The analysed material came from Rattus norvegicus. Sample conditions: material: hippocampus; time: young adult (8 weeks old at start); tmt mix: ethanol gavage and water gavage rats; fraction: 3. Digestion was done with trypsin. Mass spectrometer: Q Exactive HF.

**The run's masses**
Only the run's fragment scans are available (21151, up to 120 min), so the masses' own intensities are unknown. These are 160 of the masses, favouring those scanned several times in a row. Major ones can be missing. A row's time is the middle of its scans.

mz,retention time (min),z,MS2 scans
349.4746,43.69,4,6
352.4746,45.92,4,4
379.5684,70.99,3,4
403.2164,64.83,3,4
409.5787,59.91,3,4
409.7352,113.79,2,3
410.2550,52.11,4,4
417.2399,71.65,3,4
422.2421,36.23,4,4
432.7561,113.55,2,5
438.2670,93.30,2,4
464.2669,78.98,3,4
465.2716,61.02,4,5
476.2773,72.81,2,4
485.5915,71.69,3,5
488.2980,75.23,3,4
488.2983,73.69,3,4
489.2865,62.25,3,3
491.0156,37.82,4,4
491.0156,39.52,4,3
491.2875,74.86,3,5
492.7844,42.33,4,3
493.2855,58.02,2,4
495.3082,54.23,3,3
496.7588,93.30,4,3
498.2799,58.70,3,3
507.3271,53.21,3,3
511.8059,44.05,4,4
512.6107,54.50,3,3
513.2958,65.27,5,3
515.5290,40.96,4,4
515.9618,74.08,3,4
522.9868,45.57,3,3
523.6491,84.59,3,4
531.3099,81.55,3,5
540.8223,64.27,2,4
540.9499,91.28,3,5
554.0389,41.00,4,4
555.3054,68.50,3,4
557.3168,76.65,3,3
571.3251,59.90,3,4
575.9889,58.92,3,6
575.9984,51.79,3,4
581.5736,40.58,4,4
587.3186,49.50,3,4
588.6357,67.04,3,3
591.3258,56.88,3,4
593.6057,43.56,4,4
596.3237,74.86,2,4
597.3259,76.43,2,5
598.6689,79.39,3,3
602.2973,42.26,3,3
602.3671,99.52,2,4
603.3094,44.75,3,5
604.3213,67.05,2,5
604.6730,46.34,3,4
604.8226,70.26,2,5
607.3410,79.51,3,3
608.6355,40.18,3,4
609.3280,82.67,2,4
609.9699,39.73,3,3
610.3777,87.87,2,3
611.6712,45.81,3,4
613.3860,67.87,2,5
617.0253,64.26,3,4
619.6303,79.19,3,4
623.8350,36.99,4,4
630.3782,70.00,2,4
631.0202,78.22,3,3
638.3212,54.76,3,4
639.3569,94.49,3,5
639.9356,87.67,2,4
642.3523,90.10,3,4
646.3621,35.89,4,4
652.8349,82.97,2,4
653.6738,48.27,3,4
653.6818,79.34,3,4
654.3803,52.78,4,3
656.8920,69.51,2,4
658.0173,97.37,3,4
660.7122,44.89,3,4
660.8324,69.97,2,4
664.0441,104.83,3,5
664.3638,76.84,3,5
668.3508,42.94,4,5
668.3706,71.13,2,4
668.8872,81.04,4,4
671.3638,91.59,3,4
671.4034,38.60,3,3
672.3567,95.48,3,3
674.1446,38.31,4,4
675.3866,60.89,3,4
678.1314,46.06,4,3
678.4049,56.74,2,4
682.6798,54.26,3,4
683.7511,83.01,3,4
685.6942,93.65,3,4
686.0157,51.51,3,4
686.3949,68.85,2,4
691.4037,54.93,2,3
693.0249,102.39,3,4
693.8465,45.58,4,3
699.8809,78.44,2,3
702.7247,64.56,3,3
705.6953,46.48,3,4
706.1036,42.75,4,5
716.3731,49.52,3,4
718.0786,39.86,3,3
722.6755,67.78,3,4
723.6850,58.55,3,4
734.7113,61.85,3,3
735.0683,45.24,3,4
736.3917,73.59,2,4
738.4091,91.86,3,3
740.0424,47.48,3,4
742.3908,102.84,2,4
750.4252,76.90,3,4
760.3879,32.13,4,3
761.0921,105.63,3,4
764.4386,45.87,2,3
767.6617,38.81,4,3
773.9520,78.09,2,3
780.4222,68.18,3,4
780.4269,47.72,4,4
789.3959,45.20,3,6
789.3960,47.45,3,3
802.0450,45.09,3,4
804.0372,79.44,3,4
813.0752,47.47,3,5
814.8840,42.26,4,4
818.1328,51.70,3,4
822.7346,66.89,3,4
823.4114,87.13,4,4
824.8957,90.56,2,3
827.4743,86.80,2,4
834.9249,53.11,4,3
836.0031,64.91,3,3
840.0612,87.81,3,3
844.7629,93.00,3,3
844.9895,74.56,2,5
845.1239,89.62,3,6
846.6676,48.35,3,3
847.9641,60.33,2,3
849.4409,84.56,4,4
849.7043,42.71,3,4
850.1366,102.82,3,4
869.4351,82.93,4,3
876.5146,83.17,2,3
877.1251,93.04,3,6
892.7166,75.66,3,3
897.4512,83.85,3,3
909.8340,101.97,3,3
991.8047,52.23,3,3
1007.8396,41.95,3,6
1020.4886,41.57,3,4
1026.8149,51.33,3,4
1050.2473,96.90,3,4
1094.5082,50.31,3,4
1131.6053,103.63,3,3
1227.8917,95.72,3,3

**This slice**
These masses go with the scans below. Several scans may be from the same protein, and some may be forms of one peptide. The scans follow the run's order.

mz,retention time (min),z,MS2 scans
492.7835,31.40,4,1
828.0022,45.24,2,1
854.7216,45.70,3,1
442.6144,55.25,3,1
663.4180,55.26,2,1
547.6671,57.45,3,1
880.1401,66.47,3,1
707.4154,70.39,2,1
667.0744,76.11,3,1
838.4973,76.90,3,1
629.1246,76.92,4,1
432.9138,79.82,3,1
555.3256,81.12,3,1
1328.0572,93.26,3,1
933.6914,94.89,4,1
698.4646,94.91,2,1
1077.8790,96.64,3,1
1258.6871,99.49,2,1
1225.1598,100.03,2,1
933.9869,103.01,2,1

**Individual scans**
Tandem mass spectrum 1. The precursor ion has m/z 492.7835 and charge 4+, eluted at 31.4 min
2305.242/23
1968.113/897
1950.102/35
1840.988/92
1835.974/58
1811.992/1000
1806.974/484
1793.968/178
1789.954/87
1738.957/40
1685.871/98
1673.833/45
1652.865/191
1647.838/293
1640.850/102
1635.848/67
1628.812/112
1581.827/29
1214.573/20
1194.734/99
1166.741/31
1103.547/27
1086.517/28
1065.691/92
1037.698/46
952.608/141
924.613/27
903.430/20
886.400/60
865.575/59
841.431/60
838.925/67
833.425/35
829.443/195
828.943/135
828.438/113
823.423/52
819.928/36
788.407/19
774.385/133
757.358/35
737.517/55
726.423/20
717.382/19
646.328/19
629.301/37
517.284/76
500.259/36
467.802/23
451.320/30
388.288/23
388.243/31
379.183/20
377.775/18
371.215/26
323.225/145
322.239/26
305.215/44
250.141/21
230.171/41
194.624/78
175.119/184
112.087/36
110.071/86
Sequences that fit:
1. (+304.21)-K(+304.21)QSLEQEEGRR | 99%
Protein: Apoptotic chromatin condensation inducer in the nucleus (Acin1, E9PST5)
Peak identities: {"112.09": "immonium R-NH3", "175.12": "y1", "194.62": "y3^2", "250.14": "y4-H2O^2", "305.22": "intact tag", "371.22": "y3-NH3", "379.18": "y6-NH3^2", "388.24": "y3", "467.80": "b3-H2O^2", "500.26": "y4-NH3", "517.28": "y4", "629.30": "y5-NH3", "646.33": "y5", "726.42": "b7^2", "737.52": "b1", "757.36": "y6-NH3", "774.39": "y6", "865.58": "b2", "886.40": "y7-NH3", "903.43": "y7", "924.61": "a3", "952.61": "b3", "1037.70": "a4", "1065.69": "b4", "1086.52": "y9-NH3", "1103.55": "y9", "1166.74": "a5", "1194.73": "b5", "1214.57": "y10-NH3", "1968.11": "parent"}

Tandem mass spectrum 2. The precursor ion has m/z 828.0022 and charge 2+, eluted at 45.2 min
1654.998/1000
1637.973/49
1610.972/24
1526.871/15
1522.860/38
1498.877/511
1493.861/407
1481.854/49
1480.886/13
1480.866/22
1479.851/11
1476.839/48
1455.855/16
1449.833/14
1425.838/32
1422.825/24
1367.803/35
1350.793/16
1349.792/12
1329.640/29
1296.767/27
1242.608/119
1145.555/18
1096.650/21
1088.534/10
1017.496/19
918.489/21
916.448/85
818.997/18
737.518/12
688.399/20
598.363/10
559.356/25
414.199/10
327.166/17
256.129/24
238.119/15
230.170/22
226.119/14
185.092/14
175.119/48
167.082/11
Sequences that fit:
1. (+304.21)-K(+304.21)TEEVTALR | 90%
Protein: Kinesin-like protein KIF21A (Kif21a, D3ZCG2)
Peak identities: {"175.12": "y1", "559.36": "y5", "598.36": "b5^2", "688.40": "y6", "737.52": "b1", "819.00": "parent-H2O^2", "918.49": "y8", "1096.65": "b4", "1296.77": "b6", "1349.79": "b7-H2O", "1350.79": "b7-H2O isotope", "1367.80": "b7", "1480.89": "b8", "1655.00": "parent"}

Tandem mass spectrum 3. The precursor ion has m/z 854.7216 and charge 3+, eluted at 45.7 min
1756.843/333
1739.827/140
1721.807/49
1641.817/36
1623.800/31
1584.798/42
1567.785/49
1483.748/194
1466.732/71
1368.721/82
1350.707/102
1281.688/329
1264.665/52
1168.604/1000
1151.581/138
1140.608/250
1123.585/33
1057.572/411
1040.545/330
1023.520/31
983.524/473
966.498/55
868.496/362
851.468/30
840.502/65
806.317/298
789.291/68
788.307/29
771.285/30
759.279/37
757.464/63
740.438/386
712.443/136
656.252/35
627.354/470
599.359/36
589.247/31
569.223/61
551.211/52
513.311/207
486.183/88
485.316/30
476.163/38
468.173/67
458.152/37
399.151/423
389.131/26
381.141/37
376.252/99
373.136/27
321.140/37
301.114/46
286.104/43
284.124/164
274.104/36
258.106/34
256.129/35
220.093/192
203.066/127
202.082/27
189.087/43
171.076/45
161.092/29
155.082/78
Sequences that fit:
1. (+304.21)-AHNLQDGQISDTGDPGEDSTSN | 99%
Protein: Kinesin-like protein KIF21A (Kif21a, D3ZCG2)
Peak identities: {"155.08": "int(PG)", "161.09": "int(ST-CO)", "171.08": "int(ST-H2O)", "189.09": "int(ST)", "202.08": "y2-H2O", "203.07": "y2-NH3", "220.09": "y2", "274.10": "int(DTG)", "284.12": "int(PGE)", "301.11": "int(QDG)", "321.14": "y3", "376.25": "b1", "389.13": "int(DTGD)", "399.15": "int(DPGE)", "485.32": "a2", "486.18": "int(PGEDS)", "513.31": "b2", "599.36": "a3", "627.35": "b3", "712.44": "a4", "740.44": "b4", "788.31": "y8-H2O", "789.29": "y8-NH3", "806.32": "y8", "840.50": "a5", "851.47": "b5-NH3", "868.50": "b5", "966.50": "b6-NH3", "983.52": "b6", "1023.52": "b7-NH3", "1040.55": "b7", "1140.61": "a8", "1151.58": "b8-NH3", "1168.60": "b8", "1264.67": "b9-NH3", "1281.69": "b9", "1350.71": "b10-H2O", "1368.72": "b10", "1466.73": "b11-NH3", "1483.75": "b11", "1584.80": "b12", "1623.80": "b13-H2O", "1641.82": "b13", "1739.83": "b14-NH3", "1756.84": "b14"}

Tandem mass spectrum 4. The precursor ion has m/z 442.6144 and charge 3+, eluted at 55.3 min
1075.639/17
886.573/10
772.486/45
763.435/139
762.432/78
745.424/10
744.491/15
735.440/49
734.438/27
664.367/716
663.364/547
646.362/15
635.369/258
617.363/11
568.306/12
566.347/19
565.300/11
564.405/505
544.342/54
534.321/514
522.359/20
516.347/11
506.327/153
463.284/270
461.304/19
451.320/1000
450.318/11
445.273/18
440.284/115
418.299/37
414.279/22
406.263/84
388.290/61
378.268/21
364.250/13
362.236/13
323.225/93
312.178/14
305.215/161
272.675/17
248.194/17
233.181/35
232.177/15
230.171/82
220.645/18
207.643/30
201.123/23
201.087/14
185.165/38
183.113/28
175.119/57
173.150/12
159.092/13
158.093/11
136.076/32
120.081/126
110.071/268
Sequences that fit:
1. (+304.21)-TGAEVLK(+304.21) | 99%
Protein: Protein rogdi homolog (Rogdi, Q4V7D2)
Peak identities: {"201.09": "int(AE)", "305.22": "intact tag", "378.27": "a1", "406.26": "b1", "445.27": "b2-H2O", "451.32": "y1", "463.28": "b2", "506.33": "a3", "534.32": "b3", "564.41": "y2", "635.37": "a4", "663.36": "b4", "734.44": "a5", "762.43": "b5"}

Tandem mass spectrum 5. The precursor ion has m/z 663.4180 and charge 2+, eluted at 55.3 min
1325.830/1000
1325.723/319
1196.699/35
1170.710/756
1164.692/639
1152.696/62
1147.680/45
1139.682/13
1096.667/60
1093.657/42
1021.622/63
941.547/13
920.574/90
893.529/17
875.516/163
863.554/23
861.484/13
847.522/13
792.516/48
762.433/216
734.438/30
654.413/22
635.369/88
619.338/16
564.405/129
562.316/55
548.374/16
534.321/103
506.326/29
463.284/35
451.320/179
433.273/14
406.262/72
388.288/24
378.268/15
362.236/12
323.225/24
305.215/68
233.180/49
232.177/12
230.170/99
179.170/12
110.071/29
Same neutral mass as scan 4, in a different charge state and at about the same time. Recurring here: scan 4's b1, b2, b3, b5, y1 and y2.
Sequences that fit:
1. (+304.21)-TGAEVLK(+304.21) | 99%
Protein: Protein rogdi homolog (Rogdi, Q4V7D2)
Peak identities: {"305.22": "intact tag", "378.27": "a1", "406.26": "b1", "451.32": "y1", "463.28": "b2", "506.33": "a3", "534.32": "b3", "564.41": "y2", "654.41": "parent-H2O^2", "734.44": "a5", "762.43": "b5", "792.52": "y4", "847.52": "a6", "863.55": "y5", "875.52": "b6", "920.57": "y6", "1325.83": "parent"}

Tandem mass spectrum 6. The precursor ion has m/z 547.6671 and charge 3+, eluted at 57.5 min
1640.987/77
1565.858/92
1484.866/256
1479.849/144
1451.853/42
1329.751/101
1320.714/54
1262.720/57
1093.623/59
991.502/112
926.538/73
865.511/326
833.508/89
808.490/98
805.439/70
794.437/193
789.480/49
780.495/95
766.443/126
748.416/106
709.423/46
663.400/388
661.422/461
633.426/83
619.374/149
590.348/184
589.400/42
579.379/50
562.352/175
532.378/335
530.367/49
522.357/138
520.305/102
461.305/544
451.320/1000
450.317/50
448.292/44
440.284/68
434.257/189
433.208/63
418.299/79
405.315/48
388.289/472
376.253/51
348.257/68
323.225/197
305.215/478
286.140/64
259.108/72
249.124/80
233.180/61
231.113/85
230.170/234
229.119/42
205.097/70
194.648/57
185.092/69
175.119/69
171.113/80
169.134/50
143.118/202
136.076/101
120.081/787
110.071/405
Sequences that fit:
1. VK(+304.21)EFGIDPK(+304.21) | 99%
Protein: Glucose-6-phosphate isomerase (Gpi, Q6P6V0)
Peak identities: {"120.08": "immonium F", "286.14": "int(GID)", "305.22": "intact tag", "433.21": "int(FGID)", "451.32": "y1", "532.38": "b2", "633.43": "a3", "661.42": "b3", "663.40": "y3", "709.42": "int(K(+304.21)EF)", "766.44": "int(K(+304.21)EFG)", "780.50": "a4", "808.49": "b4", "833.51": "y5", "865.51": "b5", "1093.62": "b7", "1640.99": "parent"}

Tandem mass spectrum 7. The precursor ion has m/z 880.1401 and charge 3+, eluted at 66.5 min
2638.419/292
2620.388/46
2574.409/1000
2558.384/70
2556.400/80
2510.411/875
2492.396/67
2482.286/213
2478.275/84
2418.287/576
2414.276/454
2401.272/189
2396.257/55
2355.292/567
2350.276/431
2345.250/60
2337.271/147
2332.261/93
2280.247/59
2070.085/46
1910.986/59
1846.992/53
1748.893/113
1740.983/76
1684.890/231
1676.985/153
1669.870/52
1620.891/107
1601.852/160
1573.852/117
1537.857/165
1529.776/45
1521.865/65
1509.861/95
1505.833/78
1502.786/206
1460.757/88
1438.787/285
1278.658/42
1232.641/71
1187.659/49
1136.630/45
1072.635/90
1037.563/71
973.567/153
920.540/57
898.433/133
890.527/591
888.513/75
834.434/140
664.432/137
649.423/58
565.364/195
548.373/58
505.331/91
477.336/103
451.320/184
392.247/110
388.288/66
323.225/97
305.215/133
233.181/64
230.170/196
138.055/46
Sequences that fit:
1. (+304.21)-SIM(+15.99)MDGK(+304.21)DVM(+15.99)PEVNK(+304.21) | 60%
2. (+304.21)-SIMM(+15.99)DGK(+304.21)DVM(+15.99)PEVNK(+304.21) | 35%
Too few site-determining ions to place the modification firmly.
Protein: Glucose-6-phosphate isomerase (Gpi, Q6P6V0)
Peak identities for the leading candidate: {"305.22": "intact tag", "392.25": "b1", "451.32": "y1", "477.34": "a2", "505.33": "b2", "565.36": "y2", "664.43": "y3", "834.43": "b5-CH4SO", "890.53": "y5", "898.43": "b5", "973.57": "y6-CH4SO", "1037.56": "y6", "1072.64": "y7-CH4SO", "1136.63": "y7", "1187.66": "y8-CH4SO", "1438.79": "b8-CH4SO", "1502.79": "b8", "1537.86": "b9-CH4SO", "1573.85": "a9", "1601.85": "b9", "1676.99": "y10-CH4SO", "1684.89": "b10-CH4SO", "1740.98": "y10", "1748.89": "b10", "1910.99": "b12-CH4SO", "2070.09": "y13-CH4SO", "2638.42": "parent"}

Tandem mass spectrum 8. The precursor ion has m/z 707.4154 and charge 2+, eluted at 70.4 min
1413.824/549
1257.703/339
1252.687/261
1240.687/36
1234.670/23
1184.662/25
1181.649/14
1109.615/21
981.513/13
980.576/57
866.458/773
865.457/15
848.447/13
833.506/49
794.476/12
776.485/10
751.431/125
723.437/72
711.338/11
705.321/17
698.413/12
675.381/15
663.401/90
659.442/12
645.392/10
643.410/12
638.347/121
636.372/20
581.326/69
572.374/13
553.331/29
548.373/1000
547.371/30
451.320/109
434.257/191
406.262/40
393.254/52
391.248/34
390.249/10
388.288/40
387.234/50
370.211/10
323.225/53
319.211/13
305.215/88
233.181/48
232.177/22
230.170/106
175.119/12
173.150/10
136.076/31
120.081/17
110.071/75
Compared with scan 6, this peptide measures about 227.16 Da lighter. Shared peaks include that scan's y1, y3 and y5. Shifted by that mass: scan 6's b3 to 434.26 (b1 here), b4 to 581.33 (b2 here), b5 to 638.35 (b3 here), b7 to 866.46 (b5 here).
Sequences that fit:
1. (+304.21)-EFGIDPK(+304.21) | 99%
Protein: Glucose-6-phosphate isomerase (Gpi, Q6P6V0)
Peak identities: {"120.08": "immonium F", "305.22": "intact tag", "406.26": "a1", "434.26": "b1", "451.32": "y1", "548.37": "y2", "553.33": "a2", "581.33": "b2", "638.35": "b3", "645.39": "y3-H2O", "663.40": "y3", "698.41": "parent-H2O^2", "723.44": "a4", "751.43": "b4", "776.49": "y4", "833.51": "y5", "848.45": "b5-H2O", "866.46": "b5", "980.58": "y6", "1413.82": "parent"}

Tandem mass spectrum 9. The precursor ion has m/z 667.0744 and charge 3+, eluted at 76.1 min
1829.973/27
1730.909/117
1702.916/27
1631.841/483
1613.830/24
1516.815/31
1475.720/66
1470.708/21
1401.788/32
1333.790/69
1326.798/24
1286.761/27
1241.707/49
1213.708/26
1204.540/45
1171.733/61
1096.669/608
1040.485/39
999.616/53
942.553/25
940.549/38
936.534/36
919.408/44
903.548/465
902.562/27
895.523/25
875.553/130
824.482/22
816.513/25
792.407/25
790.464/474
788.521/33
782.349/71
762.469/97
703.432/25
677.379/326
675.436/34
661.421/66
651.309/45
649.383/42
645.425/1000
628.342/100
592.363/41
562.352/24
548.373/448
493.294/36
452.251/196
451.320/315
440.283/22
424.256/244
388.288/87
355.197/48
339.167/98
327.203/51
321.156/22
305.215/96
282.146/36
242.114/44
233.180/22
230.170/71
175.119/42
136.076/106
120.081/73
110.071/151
Sequences that fit:
1. DK(+304.21)ELLPPSGLPPK(+304.21) | 99%
Protein: Kinesin-like protein KIF21A (Kif21a, D3ZCG2)
Peak identities: {"242.11": "int(PSG)", "282.15": "int(PPS)", "305.22": "intact tag", "339.17": "int(PPSG)", "355.20": "int(PSGL)", "451.32": "y1", "452.25": "int(PPSGL)", "548.37": "y2", "562.35": "int(K(+304.21)E)", "645.43": "y3", "649.38": "a3", "675.44": "int(K(+304.21)EL)", "677.38": "b3", "762.47": "a4", "788.52": "int(K(+304.21)ELL)", "790.46": "b4", "875.55": "a5", "902.56": "y6", "903.55": "b5", "999.62": "y7", "1096.67": "y8", "1213.71": "a9", "1241.71": "b9"}

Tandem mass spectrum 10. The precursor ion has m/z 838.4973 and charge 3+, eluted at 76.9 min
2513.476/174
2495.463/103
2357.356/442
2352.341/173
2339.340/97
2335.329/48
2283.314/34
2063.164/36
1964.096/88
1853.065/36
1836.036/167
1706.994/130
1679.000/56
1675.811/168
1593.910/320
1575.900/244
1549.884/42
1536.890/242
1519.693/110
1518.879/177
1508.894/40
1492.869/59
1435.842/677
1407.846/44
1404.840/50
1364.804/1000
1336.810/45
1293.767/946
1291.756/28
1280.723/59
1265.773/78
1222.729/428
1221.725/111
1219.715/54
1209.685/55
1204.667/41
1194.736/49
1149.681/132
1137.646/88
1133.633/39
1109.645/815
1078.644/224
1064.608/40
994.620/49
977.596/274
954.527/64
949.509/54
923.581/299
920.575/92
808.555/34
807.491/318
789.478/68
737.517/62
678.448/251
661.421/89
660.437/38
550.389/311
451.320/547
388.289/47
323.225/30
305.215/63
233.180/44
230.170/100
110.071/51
Sequences that fit:
1. (+304.21)-K(+304.21)ADADLAAATGLEQVK(+304.21) | 99%
Protein: Protein CUSTOS (Custos, Q5I034)
Peak identities: {"305.22": "intact tag", "451.32": "y1", "550.39": "y2", "660.44": "y3-H2O", "661.42": "y3-NH3", "678.45": "y3", "737.52": "b1", "789.48": "y4-H2O", "807.49": "y4", "808.56": "b2", "920.58": "y5", "923.58": "b3", "977.60": "y6", "994.62": "b4", "1078.64": "y7", "1109.65": "b5", "1149.68": "y8", "1194.74": "a6", "1222.73": "b6", "1265.77": "a7", "1291.76": "y10", "1293.77": "b7", "1336.81": "a8", "1364.80": "b8", "1404.84": "y11", "1407.85": "a9", "1435.84": "b9", "1508.89": "a10", "1518.88": "b10-H2O", "1536.89": "b10", "1575.90": "b11-H2O", "1593.91": "b11", "1679.00": "a12", "1706.99": "b12", "1836.04": "b13", "1964.10": "b14", "2063.16": "b15", "2513.48": "parent"}

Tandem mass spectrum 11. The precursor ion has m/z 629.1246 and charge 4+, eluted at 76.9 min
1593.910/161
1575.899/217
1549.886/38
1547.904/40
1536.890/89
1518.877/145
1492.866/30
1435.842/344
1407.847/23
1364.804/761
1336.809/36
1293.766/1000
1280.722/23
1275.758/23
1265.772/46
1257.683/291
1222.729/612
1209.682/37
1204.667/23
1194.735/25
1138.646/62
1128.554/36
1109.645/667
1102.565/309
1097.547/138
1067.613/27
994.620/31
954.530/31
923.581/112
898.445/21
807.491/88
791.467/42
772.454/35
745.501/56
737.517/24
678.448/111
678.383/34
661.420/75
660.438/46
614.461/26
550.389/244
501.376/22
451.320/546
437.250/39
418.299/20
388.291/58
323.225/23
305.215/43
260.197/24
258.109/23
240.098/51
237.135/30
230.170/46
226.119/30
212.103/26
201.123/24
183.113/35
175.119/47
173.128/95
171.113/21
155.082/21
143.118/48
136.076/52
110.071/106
The same neutral mass as scan 10, in a different charge state and at about the same time. Recurring here: that scan's b8, b9, b10, b11, y1, y2, y3 and y4.
Sequences that fit:
1. (+304.21)-K(+304.21)ADADLAAATGLEQVK(+304.21) | 99%
Protein: Protein CUSTOS (Custos, Q5I034)
Peak identities: {"143.12": "int(GL-CO)", "171.11": "int(GL)", "240.10": "int(EQ-H2O)", "258.11": "int(EQ)", "305.22": "intact tag", "451.32": "y1", "550.39": "y2", "660.44": "y3-H2O", "661.42": "y3-NH3", "678.45": "y3", "737.52": "b1", "807.49": "y4", "923.58": "b3", "994.62": "b4", "1109.65": "b5", "1194.74": "a6", "1222.73": "b6", "1265.77": "a7", "1275.76": "b7-H2O", "1293.77": "b7", "1336.81": "a8", "1364.80": "b8", "1407.85": "a9", "1435.84": "b9", "1518.88": "b10-H2O", "1536.89": "b10", "1575.90": "b11-H2O", "1593.91": "b11"}

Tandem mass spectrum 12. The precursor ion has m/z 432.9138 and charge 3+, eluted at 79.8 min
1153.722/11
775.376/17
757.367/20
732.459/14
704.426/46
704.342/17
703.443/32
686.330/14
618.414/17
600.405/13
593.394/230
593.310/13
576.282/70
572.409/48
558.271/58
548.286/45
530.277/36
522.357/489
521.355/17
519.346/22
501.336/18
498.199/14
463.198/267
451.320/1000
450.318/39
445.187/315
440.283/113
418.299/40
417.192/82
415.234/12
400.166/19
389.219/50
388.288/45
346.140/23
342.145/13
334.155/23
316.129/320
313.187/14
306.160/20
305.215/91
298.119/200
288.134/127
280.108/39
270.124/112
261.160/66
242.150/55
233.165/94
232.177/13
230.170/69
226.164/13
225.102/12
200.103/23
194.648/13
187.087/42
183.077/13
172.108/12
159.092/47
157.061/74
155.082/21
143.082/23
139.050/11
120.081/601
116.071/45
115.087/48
Sequences that fit:
1. EWFLQAAK(+304.21) | 99%
Protein: Glucose-6-phosphate isomerase (Gpi, Q6P6V0)
Peak identities: {"115.09": "int(AA-CO)", "120.08": "immonium F", "143.08": "int(AA)", "159.09": "immonium W", "172.11": "int(QA-CO)", "200.10": "int(QA)", "226.16": "y1^2", "233.17": "int(FL-CO)", "242.15": "int(LQ)", "261.16": "int(FL)", "288.13": "a2", "298.12": "b2-H2O", "305.22": "intact tag", "306.16": "int(WF-CO)", "313.19": "int(LQA)", "316.13": "b2", "334.16": "int(WF)", "389.22": "int(FLQ)", "445.19": "b3-H2O", "451.32": "y1", "463.20": "b3", "522.36": "y2", "548.29": "a4", "558.27": "b4-H2O", "576.28": "b4", "593.39": "y3", "686.33": "b5-H2O", "703.44": "y4-H2O", "704.34": "b5", "704.43": "y4-NH3", "757.37": "b6-H2O", "775.38": "b6"}

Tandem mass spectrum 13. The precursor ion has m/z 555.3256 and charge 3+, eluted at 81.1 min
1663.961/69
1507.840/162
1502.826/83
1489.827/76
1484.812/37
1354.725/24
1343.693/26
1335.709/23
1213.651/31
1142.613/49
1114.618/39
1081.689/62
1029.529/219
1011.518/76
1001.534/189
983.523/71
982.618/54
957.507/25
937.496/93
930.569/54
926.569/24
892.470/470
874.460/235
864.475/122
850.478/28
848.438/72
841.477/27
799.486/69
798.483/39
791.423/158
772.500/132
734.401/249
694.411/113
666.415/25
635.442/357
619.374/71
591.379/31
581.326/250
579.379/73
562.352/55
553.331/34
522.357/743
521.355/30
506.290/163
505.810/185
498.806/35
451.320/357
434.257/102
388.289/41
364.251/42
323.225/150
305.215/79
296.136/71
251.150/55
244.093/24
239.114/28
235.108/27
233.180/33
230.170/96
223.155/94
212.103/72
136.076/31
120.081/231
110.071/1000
Sequences that fit:
1. (+304.21)-SNIDGTHIAK(+304.21) | 99%
Protein: Glucose-6-phosphate isomerase (Gpi, Q6P6V0)
Peak identities: {"110.07": "immonium H", "223.16": "int(HI-CO)", "239.11": "int(TH)", "251.15": "int(HI)", "296.14": "int(GTH)", "305.22": "intact tag", "364.25": "a1", "451.32": "y1", "506.29": "b2", "522.36": "y2", "591.38": "a3", "619.37": "b3", "635.44": "y3", "734.40": "b4", "772.50": "y4", "791.42": "b5", "864.48": "a6", "874.46": "b6-H2O", "892.47": "b6", "930.57": "y6", "1001.53": "a7", "1011.52": "b7-H2O", "1029.53": "b7", "1114.62": "a8", "1142.61": "b8", "1213.65": "b9", "1663.96": "parent"}

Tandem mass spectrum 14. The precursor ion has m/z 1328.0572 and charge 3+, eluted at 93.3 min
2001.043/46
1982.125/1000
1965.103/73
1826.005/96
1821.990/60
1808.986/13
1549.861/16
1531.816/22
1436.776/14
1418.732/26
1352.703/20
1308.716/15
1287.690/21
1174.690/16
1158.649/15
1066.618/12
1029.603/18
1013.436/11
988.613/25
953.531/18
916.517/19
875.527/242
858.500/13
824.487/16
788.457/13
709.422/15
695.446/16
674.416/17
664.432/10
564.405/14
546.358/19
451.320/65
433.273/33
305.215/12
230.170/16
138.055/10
Sequences that fit:
1. (+304.21)-EVDEQMLAIQSK(+304.21)NSSYFVEWIPNNVK(+304.21) via the M+1 peak | 85%
Protein: Tubulin beta-3 chain (Tubb3, Q4QRB4)
Peak identities: {"305.22": "intact tag", "451.32": "y1", "664.43": "y3", "858.50": "y5-NH3", "875.53": "y5", "988.61": "y6", "1174.69": "y7", "1549.86": "y10", "2001.04": "y14"}

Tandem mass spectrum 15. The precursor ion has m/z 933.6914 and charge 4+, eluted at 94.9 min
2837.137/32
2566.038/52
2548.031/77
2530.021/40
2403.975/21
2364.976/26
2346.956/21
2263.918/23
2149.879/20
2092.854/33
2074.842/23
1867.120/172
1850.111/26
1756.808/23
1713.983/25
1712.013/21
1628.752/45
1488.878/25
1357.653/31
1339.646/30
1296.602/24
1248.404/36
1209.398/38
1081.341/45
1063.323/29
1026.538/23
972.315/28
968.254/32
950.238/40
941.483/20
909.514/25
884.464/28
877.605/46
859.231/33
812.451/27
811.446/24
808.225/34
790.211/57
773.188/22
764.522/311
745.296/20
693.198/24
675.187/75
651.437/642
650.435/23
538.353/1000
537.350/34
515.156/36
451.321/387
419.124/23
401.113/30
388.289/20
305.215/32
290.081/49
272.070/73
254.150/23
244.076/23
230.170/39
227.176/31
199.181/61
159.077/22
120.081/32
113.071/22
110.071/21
Sequences that fit:
1. EC(+57.02)ENC(+57.02)DC(+57.02)LQGFQLTHSLGGGTGSGMGTLLISK(+304.21) | 99%
Protein: Tubulin beta-3 chain (Tubb3, Q4QRB4)
Peak identities: {"110.07": "immonium H", "120.08": "immonium F", "159.08": "int(GT)", "199.18": "int(LL-CO)", "227.18": "int(LL)", "272.07": "b2-H2O", "290.08": "b2", "305.22": "intact tag", "401.11": "b3-H2O", "419.12": "b3", "451.32": "y1", "515.16": "b4-H2O", "538.35": "y2", "651.44": "y3", "675.19": "b5-H2O", "693.20": "b5", "764.52": "y4", "790.21": "b6-H2O", "808.23": "b6", "811.45": "y15-H2O^2", "877.61": "y5", "950.24": "b7-H2O", "968.25": "b7", "1063.32": "b8-H2O", "1081.34": "b8", "1209.40": "b9", "1248.40": "b10-H2O", "2074.84": "b17-H2O", "2092.85": "b17", "2149.88": "b18", "2263.92": "b20", "2346.96": "b21-H2O", "2364.98": "b21", "2403.98": "b22-H2O", "2548.03": "b24-H2O", "2566.04": "b24", "2837.14": "b27-H2O"}

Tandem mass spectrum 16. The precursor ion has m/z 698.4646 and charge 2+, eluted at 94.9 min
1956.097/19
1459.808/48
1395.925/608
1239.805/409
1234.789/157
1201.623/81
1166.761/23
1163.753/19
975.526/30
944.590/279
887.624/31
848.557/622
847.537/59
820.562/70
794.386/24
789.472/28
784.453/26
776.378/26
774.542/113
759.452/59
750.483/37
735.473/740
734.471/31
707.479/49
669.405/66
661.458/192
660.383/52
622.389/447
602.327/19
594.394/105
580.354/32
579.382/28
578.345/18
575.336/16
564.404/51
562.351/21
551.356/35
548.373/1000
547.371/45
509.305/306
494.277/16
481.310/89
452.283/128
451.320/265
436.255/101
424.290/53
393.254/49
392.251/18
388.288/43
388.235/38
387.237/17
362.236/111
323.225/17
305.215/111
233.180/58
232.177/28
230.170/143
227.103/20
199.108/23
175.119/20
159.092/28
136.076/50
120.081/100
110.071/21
Sequences that fit:
1. (+304.21)-GFILLPK(+304.21) | 99%
Protein: Coronin-7 (Coro7, O35828)
Peak identities: {"120.08": "immonium F", "305.22": "intact tag", "362.24": "b1", "451.32": "y1", "481.31": "a2", "509.31": "b2", "548.37": "y2", "594.39": "a3", "622.39": "b3", "661.46": "y3", "707.48": "a4", "735.47": "b4", "774.54": "y4", "820.56": "a5", "848.56": "b5", "887.62": "y5", "1395.93": "parent"}

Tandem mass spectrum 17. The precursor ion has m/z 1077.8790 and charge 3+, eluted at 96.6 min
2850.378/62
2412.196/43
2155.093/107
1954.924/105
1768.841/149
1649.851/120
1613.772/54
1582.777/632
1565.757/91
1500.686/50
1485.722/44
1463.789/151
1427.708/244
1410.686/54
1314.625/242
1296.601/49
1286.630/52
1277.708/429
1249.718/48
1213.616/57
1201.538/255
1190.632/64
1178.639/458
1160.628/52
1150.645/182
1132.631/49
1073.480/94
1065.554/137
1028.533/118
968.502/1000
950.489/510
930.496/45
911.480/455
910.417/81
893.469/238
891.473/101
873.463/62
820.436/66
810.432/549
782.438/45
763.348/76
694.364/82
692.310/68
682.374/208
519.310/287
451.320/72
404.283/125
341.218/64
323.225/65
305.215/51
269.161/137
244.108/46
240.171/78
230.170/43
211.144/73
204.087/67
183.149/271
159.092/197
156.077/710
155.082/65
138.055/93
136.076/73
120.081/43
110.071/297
Sequences that fit:
1. (+304.21)-VDYQTGPIVWGEPGTNGQHAFYQLIH | 99%
Protein: Glucose-6-phosphate isomerase (Gpi, Q6P6V0)
Peak identities: {"110.07": "immonium H", "120.08": "immonium F", "136.08": "immonium Y", "155.08": "int(GP)", "156.08": "y1", "159.09": "immonium W", "183.15": "int(PI-CO)", "211.14": "int(PI)", "244.11": "int(WG)", "269.16": "y2", "305.22": "intact tag", "404.28": "b1", "519.31": "b2", "682.37": "b3", "782.44": "a4", "810.43": "b4", "820.44": "y6", "891.47": "y7", "893.47": "b5-H2O", "911.48": "b5", "950.49": "b6-H2O", "968.50": "b6", "1028.53": "y8", "1065.55": "b7", "1150.65": "a8", "1160.63": "b8-H2O", "1178.64": "b8", "1213.62": "y10", "1249.72": "a9", "1277.71": "b9", "1410.69": "y12-H2O", "1463.79": "b10", "1485.72": "y13", "1565.76": "y14-NH3", "1582.78": "y14", "1649.85": "b12", "1768.84": "y16", "1954.92": "y17", "2412.20": "b20", "2850.38": "b23"}

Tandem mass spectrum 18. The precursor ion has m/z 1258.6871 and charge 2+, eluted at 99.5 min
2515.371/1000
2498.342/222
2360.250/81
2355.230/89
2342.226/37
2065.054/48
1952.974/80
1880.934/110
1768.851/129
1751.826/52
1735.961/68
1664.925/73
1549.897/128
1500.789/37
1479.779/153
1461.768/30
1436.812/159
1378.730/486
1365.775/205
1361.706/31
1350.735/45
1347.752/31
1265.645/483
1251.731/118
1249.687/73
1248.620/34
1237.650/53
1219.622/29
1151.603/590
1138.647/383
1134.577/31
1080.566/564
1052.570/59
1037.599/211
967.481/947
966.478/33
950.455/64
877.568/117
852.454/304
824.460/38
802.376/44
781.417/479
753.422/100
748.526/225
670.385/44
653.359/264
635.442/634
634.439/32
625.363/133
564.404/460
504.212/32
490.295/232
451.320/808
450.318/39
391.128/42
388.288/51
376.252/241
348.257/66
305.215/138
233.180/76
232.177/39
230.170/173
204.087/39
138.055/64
Sequences that fit:
1. (+304.21)-ANYQADLANITC(+57.02)EIAIK(+304.21) | 99%
Protein: Kinesin-like protein KIF21A (Kif21a, D3ZCG2)
Peak identities: {"305.22": "intact tag", "348.26": "a1", "376.25": "b1", "391.13": "int(TC(+57.02)E)", "451.32": "y1", "490.30": "b2", "504.21": "int(ITC(+57.02)E)", "564.40": "y2", "625.36": "a3", "635.44": "y3", "653.36": "b3", "748.53": "y4", "753.42": "a4", "781.42": "b4", "824.46": "y12-NH3^2", "852.45": "b5", "877.57": "y5", "950.46": "b6-NH3", "967.48": "b6", "1037.60": "y6", "1052.57": "a7", "1080.57": "b7", "1134.58": "b8-NH3", "1138.65": "y7", "1151.60": "b8", "1237.65": "a9", "1248.62": "b9-NH3", "1249.69": "parent-H2O^2", "1251.73": "y8", "1265.65": "b9", "1347.75": "y9-H2O", "1350.74": "a10", "1361.71": "b10-NH3", "1365.78": "y9", "1378.73": "b10", "1436.81": "y10", "1461.77": "b11-H2O", "1479.78": "b11", "1549.90": "y11", "1664.93": "y12", "1735.96": "y13", "1751.83": "b13-NH3", "1768.85": "b13", "1952.97": "b15"}

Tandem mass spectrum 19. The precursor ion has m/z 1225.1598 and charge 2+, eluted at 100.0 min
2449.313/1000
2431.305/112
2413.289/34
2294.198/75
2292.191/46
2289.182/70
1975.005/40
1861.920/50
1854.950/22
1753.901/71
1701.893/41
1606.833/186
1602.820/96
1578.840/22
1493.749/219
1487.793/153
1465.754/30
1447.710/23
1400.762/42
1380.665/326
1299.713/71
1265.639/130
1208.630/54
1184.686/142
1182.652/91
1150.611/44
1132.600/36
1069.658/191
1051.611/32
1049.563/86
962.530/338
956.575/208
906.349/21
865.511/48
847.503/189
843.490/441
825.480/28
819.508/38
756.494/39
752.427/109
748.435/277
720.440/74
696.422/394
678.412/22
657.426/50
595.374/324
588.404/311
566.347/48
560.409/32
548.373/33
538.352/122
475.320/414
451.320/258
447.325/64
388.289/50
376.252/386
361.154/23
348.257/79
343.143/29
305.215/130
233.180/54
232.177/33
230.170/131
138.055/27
Sequences that fit:
1. (+304.21)-AVLC(+57.02)VDSTDDLLFTGSK(+304.21) | 99%
Protein: Kinesin-like protein KIF21A (Kif21a, D3ZCG2)
Peak identities: {"305.22": "intact tag", "348.26": "a1", "376.25": "b1", "447.33": "a2", "451.32": "y1", "475.32": "b2", "538.35": "y2", "560.41": "a3", "588.40": "b3", "595.37": "y3", "678.41": "y4-H2O", "696.42": "y4", "720.44": "a4", "748.44": "b4", "819.51": "a5", "825.48": "y5-H2O", "843.49": "y5", "847.50": "b5", "956.58": "y6", "962.53": "b6", "1049.56": "b7", "1069.66": "y7", "1132.60": "b8-H2O", "1150.61": "b8", "1184.69": "y8", "1265.64": "b9", "1299.71": "y9", "1380.67": "b10", "1400.76": "y10", "1465.75": "a11", "1487.79": "y11", "1493.75": "b11", "1578.84": "a12", "1602.82": "y12", "1606.83": "b12", "1701.89": "y13", "1753.90": "b13", "1854.95": "b14", "1861.92": "y14", "1975.01": "y15", "2449.31": "parent"}

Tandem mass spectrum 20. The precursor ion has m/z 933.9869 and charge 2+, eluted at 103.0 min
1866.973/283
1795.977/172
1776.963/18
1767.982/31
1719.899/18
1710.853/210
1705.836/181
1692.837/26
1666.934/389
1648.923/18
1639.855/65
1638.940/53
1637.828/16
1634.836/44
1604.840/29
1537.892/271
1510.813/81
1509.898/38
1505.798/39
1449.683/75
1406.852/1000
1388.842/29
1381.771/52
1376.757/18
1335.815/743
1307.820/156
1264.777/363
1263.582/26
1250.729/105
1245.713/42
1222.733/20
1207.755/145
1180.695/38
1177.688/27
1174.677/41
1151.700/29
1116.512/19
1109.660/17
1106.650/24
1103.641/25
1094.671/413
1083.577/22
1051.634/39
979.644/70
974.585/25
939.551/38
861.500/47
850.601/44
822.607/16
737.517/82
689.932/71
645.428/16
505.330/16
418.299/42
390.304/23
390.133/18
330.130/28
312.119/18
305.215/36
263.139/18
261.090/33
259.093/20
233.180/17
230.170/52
Sequences that fit:
1. (+304.21)-ISVFSSYWSSRPF | 90%
Protein: Protein rogdi homolog (Rogdi, Q4V7D2)
Peak identities: {"263.14": "y2", "305.22": "intact tag", "390.30": "a1", "418.30": "b1", "505.33": "b2", "1116.51": "y9", "1263.58": "y10", "1449.68": "y12", "1604.84": "b11", "1866.97": "parent"}

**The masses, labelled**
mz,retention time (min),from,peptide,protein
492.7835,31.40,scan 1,(+304.21)-K(+304.21)QSLEQEEGRR,Acin1
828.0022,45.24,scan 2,(+304.21)-K(+304.21)TEEVTALR,Kif21a
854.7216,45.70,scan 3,(+304.21)-AHNLQDGQISDTGDPGEDSTSN,Kif21a
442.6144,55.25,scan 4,(+304.21)-TGAEVLK(+304.21),Rogdi
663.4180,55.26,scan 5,(+304.21)-TGAEVLK(+304.21),Rogdi
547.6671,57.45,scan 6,VK(+304.21)EFGIDPK(+304.21),Gpi
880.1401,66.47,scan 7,(+304.21)-SIM(+15.99)MDGK(+304.21)DVM(+15.99)PEVNK(+304.21) (site uncertain),Gpi
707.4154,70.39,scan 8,(+304.21)-EFGIDPK(+304.21),Gpi
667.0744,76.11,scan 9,DK(+304.21)ELLPPSGLPPK(+304.21),Kif21a
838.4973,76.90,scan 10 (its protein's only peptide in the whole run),(+304.21)-K(+304.21)ADADLAAATGLEQVK(+304.21),Custos (rests on one peptide)
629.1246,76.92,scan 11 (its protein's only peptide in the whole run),(+304.21)-K(+304.21)ADADLAAATGLEQVK(+304.21),Custos (rests on one peptide)
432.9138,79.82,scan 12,EWFLQAAK(+304.21),Gpi
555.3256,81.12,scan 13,(+304.21)-SNIDGTHIAK(+304.21),Gpi
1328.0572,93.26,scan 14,(+304.21)-EVDEQMLAIQSK(+304.21)NSSYFVEWIPNNVK(+304.21) via the M+1 peak,Tubb3
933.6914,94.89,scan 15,EC(+57.02)ENC(+57.02)DC(+57.02)LQGFQLTHSLGGGTGSGMGTLLISK(+304.21),Tubb3
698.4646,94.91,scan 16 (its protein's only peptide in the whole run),(+304.21)-GFILLPK(+304.21),Coro7 (rests on one peptide)
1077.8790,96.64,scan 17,(+304.21)-VDYQTGPIVWGEPGTNGQHAFYQLIH,Gpi
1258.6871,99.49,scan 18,(+304.21)-ANYQADLANITC(+57.02)EIAIK(+304.21),Kif21a
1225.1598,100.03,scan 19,(+304.21)-AVLC(+57.02)VDSTDDLLFTGSK(+304.21),Kif21a
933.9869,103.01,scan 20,(+304.21)-ISVFSSYWSSRPF,Rogdi

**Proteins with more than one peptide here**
- Scans 2, 3, 9, 18 and 19: 5 peptides of Kinesin-like protein KIF21A (Kif21a, D3ZCG2). These scans cover residues 643-659, 828-836, 1210-1222, 1347-1363 and 1651-1672 of its 1672 residues.
- Scans 4, 5 and 20: 2 peptides of Protein rogdi homolog (Rogdi, Q4V7D2). These scans cover residues 138-144 and 275-287 of its 287 residues.
- Scans 6, 7, 8, 12, 13 and 17: 6 peptides of Glucose-6-phosphate isomerase (Gpi, Q6P6V0). These scans cover residues 110-124, 185-194, 227-234, 253-261 and 371-396 of its 558 residues.
- Scans 14 and 15: 2 peptides of Tubulin beta-3 chain (Tubb3, Q4QRB4). These scans cover residues 123-154 and 325-350 of its 450 residues.